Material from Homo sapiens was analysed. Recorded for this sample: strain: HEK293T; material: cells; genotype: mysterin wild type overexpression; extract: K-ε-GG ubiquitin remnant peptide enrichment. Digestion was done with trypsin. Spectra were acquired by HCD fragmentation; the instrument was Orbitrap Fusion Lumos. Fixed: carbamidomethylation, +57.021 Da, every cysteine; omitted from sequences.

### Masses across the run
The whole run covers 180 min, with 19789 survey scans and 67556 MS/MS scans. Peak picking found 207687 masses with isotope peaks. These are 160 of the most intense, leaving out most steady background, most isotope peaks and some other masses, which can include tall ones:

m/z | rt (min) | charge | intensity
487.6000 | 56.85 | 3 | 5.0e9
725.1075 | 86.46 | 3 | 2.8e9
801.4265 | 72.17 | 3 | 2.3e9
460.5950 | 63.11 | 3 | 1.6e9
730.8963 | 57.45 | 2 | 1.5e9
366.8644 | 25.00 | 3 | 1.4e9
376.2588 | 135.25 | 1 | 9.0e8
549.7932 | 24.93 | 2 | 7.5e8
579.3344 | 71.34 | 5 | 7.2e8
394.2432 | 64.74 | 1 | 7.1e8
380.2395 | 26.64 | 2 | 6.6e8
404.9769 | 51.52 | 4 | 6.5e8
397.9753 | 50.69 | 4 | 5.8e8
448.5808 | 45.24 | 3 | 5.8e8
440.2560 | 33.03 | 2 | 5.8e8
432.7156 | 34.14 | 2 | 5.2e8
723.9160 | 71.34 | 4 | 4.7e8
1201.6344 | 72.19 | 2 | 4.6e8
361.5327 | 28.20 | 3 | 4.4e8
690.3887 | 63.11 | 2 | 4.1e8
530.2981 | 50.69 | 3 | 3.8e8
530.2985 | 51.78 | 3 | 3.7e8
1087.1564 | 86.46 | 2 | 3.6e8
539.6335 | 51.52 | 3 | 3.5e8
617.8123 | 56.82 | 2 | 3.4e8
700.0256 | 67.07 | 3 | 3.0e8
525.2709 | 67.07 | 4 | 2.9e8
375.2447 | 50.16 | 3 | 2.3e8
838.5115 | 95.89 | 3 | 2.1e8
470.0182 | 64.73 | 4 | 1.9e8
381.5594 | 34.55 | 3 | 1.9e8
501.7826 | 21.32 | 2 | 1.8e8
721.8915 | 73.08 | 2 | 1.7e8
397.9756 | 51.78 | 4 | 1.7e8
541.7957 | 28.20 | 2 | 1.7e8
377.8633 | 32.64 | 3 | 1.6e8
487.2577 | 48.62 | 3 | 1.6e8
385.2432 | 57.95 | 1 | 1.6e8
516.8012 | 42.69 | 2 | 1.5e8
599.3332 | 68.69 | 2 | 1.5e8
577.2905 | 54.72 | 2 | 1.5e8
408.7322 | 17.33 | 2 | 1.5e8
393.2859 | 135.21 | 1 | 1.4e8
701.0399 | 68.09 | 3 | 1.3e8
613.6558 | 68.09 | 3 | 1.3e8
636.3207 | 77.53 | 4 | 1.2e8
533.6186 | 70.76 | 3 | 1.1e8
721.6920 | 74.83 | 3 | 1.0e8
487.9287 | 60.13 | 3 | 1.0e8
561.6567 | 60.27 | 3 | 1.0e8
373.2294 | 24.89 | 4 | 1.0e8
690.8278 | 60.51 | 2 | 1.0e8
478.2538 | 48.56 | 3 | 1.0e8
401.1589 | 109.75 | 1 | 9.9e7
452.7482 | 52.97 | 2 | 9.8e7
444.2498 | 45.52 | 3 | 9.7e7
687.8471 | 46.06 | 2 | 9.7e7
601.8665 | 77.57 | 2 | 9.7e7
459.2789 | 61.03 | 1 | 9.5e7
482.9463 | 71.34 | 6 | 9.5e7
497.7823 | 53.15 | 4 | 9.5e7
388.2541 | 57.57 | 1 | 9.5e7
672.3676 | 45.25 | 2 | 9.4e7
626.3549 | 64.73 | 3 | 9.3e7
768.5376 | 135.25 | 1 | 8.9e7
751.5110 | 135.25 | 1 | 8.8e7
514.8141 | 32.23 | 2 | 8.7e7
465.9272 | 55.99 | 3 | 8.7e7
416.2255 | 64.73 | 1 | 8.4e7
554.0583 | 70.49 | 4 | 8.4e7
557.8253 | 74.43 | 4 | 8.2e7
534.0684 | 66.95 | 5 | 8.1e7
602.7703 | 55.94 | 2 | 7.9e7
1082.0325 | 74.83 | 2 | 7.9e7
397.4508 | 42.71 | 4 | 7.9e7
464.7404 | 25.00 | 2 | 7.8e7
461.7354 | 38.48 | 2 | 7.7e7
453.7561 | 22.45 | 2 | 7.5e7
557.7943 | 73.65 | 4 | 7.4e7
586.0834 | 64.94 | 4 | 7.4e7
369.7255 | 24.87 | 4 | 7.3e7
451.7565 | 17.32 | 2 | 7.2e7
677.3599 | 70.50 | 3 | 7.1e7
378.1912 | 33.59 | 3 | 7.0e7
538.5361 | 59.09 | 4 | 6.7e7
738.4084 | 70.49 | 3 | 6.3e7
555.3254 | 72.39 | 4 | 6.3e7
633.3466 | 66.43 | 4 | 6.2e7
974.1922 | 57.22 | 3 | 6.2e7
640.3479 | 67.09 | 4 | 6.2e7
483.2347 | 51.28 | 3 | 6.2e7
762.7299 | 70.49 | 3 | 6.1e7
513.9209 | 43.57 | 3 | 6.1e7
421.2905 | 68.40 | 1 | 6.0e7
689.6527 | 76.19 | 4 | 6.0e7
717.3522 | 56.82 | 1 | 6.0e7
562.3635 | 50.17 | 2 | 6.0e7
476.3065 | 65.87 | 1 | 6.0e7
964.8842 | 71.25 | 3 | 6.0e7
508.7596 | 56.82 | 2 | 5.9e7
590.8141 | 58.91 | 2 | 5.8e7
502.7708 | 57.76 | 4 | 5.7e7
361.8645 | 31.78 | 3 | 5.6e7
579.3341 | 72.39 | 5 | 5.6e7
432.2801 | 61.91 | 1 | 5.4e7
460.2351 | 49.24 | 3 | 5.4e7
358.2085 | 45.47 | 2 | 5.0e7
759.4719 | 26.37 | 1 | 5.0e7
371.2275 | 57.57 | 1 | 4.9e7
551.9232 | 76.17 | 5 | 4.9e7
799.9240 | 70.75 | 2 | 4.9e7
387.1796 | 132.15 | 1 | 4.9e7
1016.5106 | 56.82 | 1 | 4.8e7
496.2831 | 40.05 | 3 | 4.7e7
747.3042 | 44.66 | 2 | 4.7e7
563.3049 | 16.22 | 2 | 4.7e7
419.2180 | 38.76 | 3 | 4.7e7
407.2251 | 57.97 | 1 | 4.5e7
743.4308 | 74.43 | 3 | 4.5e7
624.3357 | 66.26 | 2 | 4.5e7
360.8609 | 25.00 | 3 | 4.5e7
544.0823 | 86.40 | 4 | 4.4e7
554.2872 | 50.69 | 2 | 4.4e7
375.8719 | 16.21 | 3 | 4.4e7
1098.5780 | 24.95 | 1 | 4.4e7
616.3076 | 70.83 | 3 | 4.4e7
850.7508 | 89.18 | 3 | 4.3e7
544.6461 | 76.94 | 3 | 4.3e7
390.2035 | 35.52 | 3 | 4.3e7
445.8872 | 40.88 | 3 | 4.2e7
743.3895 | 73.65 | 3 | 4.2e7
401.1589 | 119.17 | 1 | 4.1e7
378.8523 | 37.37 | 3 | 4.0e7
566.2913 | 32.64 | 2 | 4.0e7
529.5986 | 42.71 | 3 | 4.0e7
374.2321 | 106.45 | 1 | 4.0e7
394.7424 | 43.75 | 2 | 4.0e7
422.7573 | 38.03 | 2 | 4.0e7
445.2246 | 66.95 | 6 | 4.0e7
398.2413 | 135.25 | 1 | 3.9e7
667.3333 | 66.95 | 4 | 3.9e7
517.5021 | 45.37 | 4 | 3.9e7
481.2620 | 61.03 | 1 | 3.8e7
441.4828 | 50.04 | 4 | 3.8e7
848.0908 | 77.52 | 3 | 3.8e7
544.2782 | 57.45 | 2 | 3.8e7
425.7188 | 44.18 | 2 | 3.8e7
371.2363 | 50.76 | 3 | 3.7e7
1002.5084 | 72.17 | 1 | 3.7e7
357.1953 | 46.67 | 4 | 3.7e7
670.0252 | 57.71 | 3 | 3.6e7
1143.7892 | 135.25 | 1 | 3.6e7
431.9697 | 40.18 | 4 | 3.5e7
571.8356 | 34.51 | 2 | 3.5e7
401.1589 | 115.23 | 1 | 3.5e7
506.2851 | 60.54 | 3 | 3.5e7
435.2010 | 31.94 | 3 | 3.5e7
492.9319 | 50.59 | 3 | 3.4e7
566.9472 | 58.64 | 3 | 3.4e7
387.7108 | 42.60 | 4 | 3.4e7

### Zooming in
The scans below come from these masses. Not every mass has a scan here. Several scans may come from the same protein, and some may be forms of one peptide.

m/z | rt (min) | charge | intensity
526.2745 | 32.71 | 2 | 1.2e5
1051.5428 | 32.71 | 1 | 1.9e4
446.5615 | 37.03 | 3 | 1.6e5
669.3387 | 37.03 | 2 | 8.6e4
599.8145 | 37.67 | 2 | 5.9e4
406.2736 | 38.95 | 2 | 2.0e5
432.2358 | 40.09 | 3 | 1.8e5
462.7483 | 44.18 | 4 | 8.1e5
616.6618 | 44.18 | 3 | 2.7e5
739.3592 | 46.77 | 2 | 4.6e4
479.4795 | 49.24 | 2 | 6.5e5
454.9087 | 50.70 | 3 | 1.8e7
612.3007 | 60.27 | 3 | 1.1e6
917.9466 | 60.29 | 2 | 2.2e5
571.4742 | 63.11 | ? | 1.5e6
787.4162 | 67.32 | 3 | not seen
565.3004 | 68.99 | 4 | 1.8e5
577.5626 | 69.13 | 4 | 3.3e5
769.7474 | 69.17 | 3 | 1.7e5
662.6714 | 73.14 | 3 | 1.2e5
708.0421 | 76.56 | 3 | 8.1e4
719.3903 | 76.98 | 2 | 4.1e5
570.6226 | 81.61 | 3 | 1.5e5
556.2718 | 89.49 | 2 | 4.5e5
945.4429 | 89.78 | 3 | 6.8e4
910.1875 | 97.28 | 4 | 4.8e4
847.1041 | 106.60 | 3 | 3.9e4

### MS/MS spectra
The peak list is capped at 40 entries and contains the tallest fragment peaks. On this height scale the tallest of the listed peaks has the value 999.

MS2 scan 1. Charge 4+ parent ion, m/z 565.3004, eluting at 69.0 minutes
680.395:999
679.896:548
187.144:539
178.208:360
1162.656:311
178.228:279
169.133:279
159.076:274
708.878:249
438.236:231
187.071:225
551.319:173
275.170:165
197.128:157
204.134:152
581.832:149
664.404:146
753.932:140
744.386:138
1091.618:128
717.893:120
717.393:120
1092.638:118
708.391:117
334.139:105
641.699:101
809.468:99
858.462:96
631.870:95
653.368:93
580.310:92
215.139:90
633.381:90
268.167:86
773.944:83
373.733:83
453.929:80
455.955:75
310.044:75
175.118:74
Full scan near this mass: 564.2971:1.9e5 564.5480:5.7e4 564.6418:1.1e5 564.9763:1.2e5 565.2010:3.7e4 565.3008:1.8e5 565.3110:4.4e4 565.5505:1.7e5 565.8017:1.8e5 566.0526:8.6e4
Labelled peaks: no assignments
Match: no peptide assigned

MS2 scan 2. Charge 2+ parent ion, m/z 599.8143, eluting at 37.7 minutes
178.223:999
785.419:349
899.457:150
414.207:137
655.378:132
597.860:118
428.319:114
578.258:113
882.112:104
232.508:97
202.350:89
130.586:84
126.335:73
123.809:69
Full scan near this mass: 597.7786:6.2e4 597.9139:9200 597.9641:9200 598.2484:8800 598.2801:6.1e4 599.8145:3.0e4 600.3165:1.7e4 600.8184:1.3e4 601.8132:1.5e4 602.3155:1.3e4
Labelled peaks: 785.42 is y7 | 899.46 is y8 | 414.21 is b3
Match: GK(gg)NPPPEFAK
Posterior probability: 60%
Could also be: something else (prob. 40%)
From: Importin subunit alpha-7 (KPNA6, O60684), if the peptide is right

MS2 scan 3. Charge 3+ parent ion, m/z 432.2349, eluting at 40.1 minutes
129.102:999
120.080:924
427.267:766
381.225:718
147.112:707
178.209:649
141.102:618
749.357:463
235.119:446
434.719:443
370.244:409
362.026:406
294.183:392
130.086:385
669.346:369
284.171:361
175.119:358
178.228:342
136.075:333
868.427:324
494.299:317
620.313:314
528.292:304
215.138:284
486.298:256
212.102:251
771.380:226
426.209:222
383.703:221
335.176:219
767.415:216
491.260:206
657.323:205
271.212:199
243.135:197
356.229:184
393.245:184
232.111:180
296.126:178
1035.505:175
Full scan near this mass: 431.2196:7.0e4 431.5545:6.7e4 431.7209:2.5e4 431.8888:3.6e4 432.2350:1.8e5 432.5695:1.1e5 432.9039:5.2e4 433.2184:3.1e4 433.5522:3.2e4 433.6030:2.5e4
Labelled peaks: 147.11 is y1 | 284.17 is y2 | 381.23 is y3 | 528.29 is y4 | 771.38 is y6 | 868.43 is y7 | 434.72 is y7++ | 356.23 is b2 | 427.27 is b3 | 767.42 is b6 | 129.10 is y1-H2O | 130.09 is y1-NH3 | 426.21 is y7-NH3++ | 212.10 is PN internal | 235.12 is PH internal | 120.08 is imm F
Match: K(gg)LAPNEFPHK
Posterior probability: 99%
From: Sorting nexin-27 (SNX27, Q96L92)

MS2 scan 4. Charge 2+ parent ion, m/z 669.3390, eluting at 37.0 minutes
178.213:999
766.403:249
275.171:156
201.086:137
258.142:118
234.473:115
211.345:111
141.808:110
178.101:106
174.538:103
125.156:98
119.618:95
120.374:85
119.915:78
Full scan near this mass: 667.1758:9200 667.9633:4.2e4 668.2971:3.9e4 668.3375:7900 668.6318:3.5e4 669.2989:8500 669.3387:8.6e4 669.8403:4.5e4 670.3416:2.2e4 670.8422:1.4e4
Labelled peaks: 275.17 is y2 | 766.40 is y6 | 201.09 is b2 | 258.14 is y2-NH3
Match: AEEK(gg)SYQLQK
Posterior probability: 90%
From: Sorting nexin-27 (SNX27, Q96L92)

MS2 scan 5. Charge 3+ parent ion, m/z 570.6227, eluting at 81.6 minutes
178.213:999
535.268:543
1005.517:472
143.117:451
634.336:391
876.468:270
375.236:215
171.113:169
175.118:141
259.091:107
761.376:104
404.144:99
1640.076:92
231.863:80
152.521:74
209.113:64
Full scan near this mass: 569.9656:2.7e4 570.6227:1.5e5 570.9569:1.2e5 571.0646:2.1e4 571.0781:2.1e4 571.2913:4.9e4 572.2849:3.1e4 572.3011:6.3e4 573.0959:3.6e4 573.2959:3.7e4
Labelled peaks: 175.12 is y1 | 375.24 is y3 | 535.27 is y4 | 634.34 is y5 | 876.47 is y6 | 1005.52 is y7 | 171.11 is b2 | 761.38 is y11-H2O++ | 143.12 is a2 | 259.09 is EE internal
Match: GLEEYLEK(gg)VCSIR
Posterior probability: 99%
From: Sorting nexin-27 (SNX27, Q96L92)

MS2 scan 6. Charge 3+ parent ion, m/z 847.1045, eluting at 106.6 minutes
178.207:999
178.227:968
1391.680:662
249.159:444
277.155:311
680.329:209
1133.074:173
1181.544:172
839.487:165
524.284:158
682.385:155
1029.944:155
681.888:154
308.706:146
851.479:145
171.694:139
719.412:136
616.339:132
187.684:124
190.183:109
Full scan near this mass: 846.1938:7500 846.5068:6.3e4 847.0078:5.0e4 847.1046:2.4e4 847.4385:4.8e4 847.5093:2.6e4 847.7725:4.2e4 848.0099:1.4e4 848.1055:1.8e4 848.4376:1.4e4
Labelled peaks: 680.33 is y6 | 1181.54 is y10 | 1391.68 is y12 | 277.16 is b2 | 249.16 is a2
Match: YLVSLGCIK(gg)PLCDLLTVMDSK
Posterior probability: 60%
Could also be: something else (prob. 40%)
From: Importin subunit alpha-7 (KPNA6, O60684), if the peptide is right

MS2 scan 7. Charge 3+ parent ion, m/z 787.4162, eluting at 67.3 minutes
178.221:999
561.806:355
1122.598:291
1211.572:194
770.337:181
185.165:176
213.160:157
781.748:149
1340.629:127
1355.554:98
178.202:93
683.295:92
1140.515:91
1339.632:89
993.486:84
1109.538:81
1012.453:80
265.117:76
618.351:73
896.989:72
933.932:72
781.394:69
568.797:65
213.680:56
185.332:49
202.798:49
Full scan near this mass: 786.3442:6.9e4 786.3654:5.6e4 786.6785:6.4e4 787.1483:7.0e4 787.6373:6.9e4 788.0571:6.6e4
Labelled peaks: no assignments
Match: no peptide assigned

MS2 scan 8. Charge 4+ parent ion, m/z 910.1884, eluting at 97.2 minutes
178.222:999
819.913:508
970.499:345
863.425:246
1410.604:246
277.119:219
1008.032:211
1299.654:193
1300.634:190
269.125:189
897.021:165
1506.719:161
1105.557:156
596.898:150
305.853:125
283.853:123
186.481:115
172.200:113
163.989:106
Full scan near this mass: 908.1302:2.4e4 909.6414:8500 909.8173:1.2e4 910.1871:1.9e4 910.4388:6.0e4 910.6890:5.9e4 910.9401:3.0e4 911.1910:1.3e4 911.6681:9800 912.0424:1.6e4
Labelled peaks: 970.50 is y7 | 1299.65 is y10 | 819.91 is y14++ | 863.43 is y15++ | 277.12 is b2 | 1410.60 is b13 | 1105.56 is y19-H2O++ | 269.13 is PGN internal
Match: EFAYGGHPYPFSGIFEISPGNASELGETFK(gg)FK
Posterior probability: 55%
Could also be: EFAYGGHPYPFSGIFEISPGNASELGETFKFK(gg) (prob. 5%); something else (prob. 40%)
From: Deubiquitinase DESI2 (DESI2, Q9BSY9), if the peptide is right

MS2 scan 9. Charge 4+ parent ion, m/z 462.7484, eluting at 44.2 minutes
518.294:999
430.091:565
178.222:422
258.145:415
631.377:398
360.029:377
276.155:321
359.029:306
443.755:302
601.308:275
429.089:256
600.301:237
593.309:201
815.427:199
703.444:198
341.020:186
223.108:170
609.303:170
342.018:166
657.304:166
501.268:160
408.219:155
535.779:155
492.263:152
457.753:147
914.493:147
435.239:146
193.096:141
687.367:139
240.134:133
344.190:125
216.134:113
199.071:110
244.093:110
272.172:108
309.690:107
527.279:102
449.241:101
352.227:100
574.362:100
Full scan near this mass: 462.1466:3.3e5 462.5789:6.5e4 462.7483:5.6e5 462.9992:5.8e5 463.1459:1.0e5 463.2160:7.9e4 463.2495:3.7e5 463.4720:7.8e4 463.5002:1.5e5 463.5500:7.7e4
Labelled peaks: 276.16 is y2 | 518.29 is y3 | 631.38 is y4 | 216.13 is b2 | 687.37 is b6 | 344.19 is b6++ | 815.43 is b7 | 408.22 is b7++ | 914.49 is b8 | 457.75 is b8++ | 501.27 is b9++ | 609.30 is b11++ | 258.15 is y2-H2O | 449.24 is b8-NH3++ | 492.26 is b9-H2O++ | 535.78 is b10-H2O++ | 600.30 is b11-H2O++ | 244.09 is DQ internal
Match: SKDKLDQVSSEIK(gg)EK
Posterior probability: 99%
From: Very-long-chain 3-oxoacyl-CoA reductase (HSD17B12, Q53GQ0)

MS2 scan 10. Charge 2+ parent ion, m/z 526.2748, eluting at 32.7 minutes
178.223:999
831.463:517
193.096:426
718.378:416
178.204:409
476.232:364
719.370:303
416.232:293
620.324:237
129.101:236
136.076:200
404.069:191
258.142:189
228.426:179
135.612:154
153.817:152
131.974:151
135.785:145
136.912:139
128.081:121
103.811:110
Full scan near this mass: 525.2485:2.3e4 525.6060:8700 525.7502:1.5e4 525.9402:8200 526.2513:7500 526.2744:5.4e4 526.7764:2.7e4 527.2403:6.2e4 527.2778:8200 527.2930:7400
Labelled peaks: 476.23 is y4 | 718.38 is y5 | 831.46 is y6 | 416.23 is y6++ | 129.10 is y1-H2O | 258.14 is y2-H2O | 193.10 is a2 | 136.08 is imm Y
Match: GYIK(gg)AEEK
Posterior probability: 90%
From: Sorting nexin-27 (SNX27, Q96L92)

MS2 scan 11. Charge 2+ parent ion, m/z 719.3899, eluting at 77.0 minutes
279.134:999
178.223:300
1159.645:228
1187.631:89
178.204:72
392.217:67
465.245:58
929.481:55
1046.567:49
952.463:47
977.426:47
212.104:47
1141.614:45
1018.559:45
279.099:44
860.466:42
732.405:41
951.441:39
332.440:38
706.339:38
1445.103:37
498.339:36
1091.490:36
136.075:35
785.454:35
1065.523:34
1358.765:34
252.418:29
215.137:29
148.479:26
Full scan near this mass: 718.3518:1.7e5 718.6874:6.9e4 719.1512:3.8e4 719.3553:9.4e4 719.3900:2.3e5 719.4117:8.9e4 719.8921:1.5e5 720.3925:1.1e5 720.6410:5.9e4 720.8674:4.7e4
Labelled peaks: 279.13 is y2 | 392.22 is y3 | 732.41 is b6 | 860.47 is b7 | 1046.57 is b9 | 1159.65 is b10 | 929.48 is b8-H2O | 465.25 is b8-H2O++ | 136.08 is imm Y
Match: SK(gg)GVFVQSVLPY
Posterior probability: 75%
Could also be: something else (prob. 25%)
From: Very-long-chain 3-oxoacyl-CoA reductase (HSD17B12, Q53GQ0), if the peptide is right

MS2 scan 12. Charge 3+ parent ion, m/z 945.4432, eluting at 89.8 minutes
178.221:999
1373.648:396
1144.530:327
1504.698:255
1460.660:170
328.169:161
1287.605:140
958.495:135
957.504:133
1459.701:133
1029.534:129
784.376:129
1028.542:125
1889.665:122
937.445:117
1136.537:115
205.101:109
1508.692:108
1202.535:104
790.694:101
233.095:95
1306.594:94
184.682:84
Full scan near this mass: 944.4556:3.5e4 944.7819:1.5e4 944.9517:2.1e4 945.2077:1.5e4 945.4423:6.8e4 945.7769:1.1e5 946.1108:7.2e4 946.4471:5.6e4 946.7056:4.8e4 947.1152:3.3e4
Labelled peaks: 957.50 is y6 | 1028.54 is y7 | 1373.65 is y10 | 1504.70 is y11 | 1144.53 is y18++ | 233.10 is b2 | 328.17 is b3-H2O | 205.10 is a2
Match: MTLSNPSELDELMSEEAYEK(gg)YIK
Posterior probability: 90%
From: Glycine cleavage system H protein, mitochondrial (GCSH, P23434)

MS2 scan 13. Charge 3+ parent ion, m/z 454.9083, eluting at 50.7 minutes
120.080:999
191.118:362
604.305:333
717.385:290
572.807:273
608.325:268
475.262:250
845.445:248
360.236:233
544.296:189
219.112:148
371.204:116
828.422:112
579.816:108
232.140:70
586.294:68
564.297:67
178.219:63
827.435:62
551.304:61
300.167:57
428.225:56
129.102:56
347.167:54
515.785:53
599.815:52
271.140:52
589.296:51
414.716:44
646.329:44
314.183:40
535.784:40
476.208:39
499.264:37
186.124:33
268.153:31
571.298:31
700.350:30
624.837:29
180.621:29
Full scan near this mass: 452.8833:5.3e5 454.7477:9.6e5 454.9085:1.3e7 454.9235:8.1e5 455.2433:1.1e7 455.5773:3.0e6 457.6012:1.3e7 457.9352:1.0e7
Labelled peaks: no assignments
Match: unassigned

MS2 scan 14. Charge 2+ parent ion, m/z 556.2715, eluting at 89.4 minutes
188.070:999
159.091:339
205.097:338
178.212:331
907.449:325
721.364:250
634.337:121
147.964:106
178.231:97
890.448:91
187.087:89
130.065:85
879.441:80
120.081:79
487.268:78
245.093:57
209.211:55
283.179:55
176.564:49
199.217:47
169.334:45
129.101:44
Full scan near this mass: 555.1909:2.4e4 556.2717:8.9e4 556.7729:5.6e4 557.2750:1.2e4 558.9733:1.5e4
Labelled peaks: 205.10 is y1 | 487.27 is b3 | 634.34 is b4 | 721.36 is b5 | 907.45 is b6 | 187.09 is y1-H2O | 120.08 is imm F | 159.09 is imm W
Match: K(gg)PFFSWW
Posterior probability: 98%
From: Phosphatidylinositol 4-kinase type 2-alpha (PI4K2A, Q9BTU6)

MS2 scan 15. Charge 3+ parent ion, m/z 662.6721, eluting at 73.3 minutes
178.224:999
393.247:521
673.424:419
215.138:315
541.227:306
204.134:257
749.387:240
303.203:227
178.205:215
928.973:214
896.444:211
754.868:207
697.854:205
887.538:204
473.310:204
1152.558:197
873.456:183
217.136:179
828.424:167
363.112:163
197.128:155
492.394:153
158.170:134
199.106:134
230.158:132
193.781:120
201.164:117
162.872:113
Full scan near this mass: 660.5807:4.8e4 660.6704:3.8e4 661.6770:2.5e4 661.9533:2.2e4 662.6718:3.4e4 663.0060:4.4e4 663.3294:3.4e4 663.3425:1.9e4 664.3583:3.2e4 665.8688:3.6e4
Labelled peaks: 749.39 is y6 | 896.44 is y7 | 1152.56 is y9 | 697.85 is y10++ | 928.97 is y14++ | 215.14 is a2
Match: ELYSVK(gg)QQFCILESK
Posterior probability: 90%
From: Proline-rich protein 11 (PRR11, Q96HE9)

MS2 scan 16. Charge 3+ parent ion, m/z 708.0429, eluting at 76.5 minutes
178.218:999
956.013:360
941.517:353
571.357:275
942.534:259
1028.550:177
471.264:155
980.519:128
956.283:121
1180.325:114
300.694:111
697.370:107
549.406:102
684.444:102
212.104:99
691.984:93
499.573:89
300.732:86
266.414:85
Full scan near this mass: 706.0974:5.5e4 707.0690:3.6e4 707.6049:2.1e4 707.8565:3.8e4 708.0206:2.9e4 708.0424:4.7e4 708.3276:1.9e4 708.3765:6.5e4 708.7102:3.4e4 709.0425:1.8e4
Labelled peaks: 571.36 is y5 | 684.44 is y6 | 941.52 is y8 | 471.26 is y8++ | 1028.55 is y9 | 956.01 is y16++ | 212.10 is b2
Match: NPPPEFAK(gg)VSPCLPVLSR
Posterior probability: 90%
From: Importin subunit alpha-7 (KPNA6, O60684)

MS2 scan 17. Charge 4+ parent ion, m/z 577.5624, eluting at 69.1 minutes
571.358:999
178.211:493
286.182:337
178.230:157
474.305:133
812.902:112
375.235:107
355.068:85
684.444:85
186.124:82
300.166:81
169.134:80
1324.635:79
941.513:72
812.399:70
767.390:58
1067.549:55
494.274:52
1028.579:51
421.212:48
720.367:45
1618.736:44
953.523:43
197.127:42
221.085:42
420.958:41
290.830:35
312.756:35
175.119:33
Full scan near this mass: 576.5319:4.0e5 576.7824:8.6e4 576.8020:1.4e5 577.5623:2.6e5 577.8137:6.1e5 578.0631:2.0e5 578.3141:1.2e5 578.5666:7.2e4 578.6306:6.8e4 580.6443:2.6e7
Compared with scan 16, this peptide measures about 185.11 Da heavier. Shared peaks include scan 16's y5, y6 and y8.
Labelled peaks: 175.12 is y1 | 375.24 is y3 | 474.31 is y4 | 571.36 is y5 | 286.18 is y5++ | 684.44 is y6 | 941.51 is y8 | 186.12 is b2 | 300.17 is b3 | 494.27 is b5 | 720.37 is b7 | 812.40 is b14++ | 169.13 is PV-CO internal | 197.13 is PV internal | 812.90 is b14++ isotope
Match: GKNPPPEFAK(gg)VSPCLPVLSR
Posterior probability: 98%
From: Importin subunit alpha-7 (KPNA6, O60684)

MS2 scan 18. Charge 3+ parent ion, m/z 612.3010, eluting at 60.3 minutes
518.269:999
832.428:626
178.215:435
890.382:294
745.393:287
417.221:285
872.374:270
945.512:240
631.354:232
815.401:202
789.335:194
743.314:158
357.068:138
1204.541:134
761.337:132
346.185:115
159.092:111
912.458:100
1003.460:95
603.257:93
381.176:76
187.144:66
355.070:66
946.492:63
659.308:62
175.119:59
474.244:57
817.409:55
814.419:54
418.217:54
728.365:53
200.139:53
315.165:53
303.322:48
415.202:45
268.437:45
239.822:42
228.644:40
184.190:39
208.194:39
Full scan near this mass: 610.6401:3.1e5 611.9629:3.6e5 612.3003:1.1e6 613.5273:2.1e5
Labelled peaks: 175.12 is y1 | 346.19 is y3 | 417.22 is y4 | 518.27 is y5 | 631.35 is y6 | 745.39 is y7 | 832.43 is y8 | 945.51 is y9 | 603.26 is b4 | 789.34 is b5 | 890.38 is b6 | 1003.46 is b7 | 1204.54 is b9 | 728.37 is y7-NH3 | 814.42 is y8-H2O | 815.40 is y8-NH3 | 872.37 is b6-H2O | 761.34 is a5 | 315.17 is ISN internal | 159.09 is imm W
Match: K(gg)EACWTISNITAGNR
Posterior probability: 99%
From: Importin subunit alpha-7 (KPNA6, O60684) (or a close relative)

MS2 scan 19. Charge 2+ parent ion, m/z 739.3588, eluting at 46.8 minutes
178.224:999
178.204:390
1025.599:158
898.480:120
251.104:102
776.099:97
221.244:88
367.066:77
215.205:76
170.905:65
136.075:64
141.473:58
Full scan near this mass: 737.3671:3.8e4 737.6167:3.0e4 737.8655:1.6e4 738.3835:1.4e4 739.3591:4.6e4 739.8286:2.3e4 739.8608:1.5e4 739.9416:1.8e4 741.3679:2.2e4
Labelled peaks: 898.48 is y7 | 251.10 is b2 | 136.08 is imm Y
Match: SYAEELAK(gg)HGMK
Posterior probability: 50%
Could also be: SYAEELAKHGMK(gg) (prob. 5%); something else (prob. 45%)
From: Very-long-chain 3-oxoacyl-CoA reductase (HSD17B12, Q53GQ0), if the peptide is right

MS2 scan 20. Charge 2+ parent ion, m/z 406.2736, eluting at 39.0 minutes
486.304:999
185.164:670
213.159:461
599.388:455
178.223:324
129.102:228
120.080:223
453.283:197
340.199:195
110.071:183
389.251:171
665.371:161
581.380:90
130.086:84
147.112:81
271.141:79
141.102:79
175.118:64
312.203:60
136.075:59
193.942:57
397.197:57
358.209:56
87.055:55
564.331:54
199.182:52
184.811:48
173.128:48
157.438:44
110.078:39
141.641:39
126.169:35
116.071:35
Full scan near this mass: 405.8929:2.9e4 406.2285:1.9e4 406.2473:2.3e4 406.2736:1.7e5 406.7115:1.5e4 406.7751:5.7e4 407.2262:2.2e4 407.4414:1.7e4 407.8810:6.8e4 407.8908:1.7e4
Labelled peaks: 175.12 is y1 | 389.25 is y3 | 486.30 is y4 | 599.39 is y5 | 213.16 is b2 | 581.38 is y5-H2O | 185.16 is a2
Match: LVLPITR
Posterior probability: 90%
From: Protein FAM47B (FAM47B, Q8NA70)

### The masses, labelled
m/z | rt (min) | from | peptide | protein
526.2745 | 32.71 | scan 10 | GYIK(gg)AEEK | SNX27
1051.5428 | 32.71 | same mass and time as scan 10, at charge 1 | GYIK(gg)AEEK | SNX27
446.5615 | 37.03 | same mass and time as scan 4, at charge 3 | AEEK(gg)SYQLQK | SNX27
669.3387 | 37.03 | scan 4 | AEEK(gg)SYQLQK | SNX27
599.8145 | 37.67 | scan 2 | GK(gg)NPPPEFAK (uncertain) | KPNA6, if the peptide is right
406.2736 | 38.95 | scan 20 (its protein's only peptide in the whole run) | LVLPITR | FAM47B (rests on one peptide)
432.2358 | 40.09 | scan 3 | K(gg)LAPNEFPHK | SNX27
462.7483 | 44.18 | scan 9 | SKDKLDQVSSEIK(gg)EK | HSD17B12
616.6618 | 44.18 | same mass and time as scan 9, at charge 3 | SKDKLDQVSSEIK(gg)EK | HSD17B12
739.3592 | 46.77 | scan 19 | SYAEELAK(gg)HGMK (uncertain) | HSD17B12, if the peptide is right
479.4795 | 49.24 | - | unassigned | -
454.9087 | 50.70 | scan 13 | unassigned | -
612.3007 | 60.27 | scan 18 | K(gg)EACWTISNITAGNR | KPNA6 (or a close relative)
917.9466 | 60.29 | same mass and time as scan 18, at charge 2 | K(gg)EACWTISNITAGNR | KPNA6 (or a close relative)
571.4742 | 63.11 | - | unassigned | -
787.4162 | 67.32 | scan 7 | unassigned | -
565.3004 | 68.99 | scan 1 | unassigned | -
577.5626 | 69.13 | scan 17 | GKNPPPEFAK(gg)VSPCLPVLSR | KPNA6
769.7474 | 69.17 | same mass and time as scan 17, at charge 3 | GKNPPPEFAK(gg)VSPCLPVLSR | KPNA6
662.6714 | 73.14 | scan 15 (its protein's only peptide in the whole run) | ELYSVK(gg)QQFCILESK | PRR11 (rests on one peptide)
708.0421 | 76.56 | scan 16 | NPPPEFAK(gg)VSPCLPVLSR | KPNA6
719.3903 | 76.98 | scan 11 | SK(gg)GVFVQSVLPY (uncertain) | HSD17B12, if the peptide is right
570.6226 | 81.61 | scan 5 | GLEEYLEK(gg)VCSIR | SNX27
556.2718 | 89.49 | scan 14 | K(gg)PFFSWW | PI4K2A
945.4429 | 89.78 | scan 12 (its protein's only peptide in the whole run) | MTLSNPSELDELMSEEAYEK(gg)YIK | GCSH (rests on one peptide)
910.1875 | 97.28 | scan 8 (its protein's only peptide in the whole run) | EFAYGGHPYPFSGIFEISPGNASELGETFK(gg)FK (uncertain) | DESI2, if the peptide is right (rests on one peptide)
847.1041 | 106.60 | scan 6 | YLVSLGCIK(gg)PLCDLLTVMDSK (uncertain) | KPNA6, if the peptide is right

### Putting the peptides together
- Scans 3, 4, 5 and 10: 4 peptides of Sorting nexin-27 (SNX27, Q96L92). These scans cover residues 238-250, 331-340 and 391-404 of its 541 residues.
- Scans 16, 17 and 18: 3 peptides of Importin subunit alpha-7 (KPNA6, O60684). These scans cover residues 240-259 and 354-368 of its 536 residues. 1 of the peptides could also come from a close relative. Scans 2 and 6 may belong here too.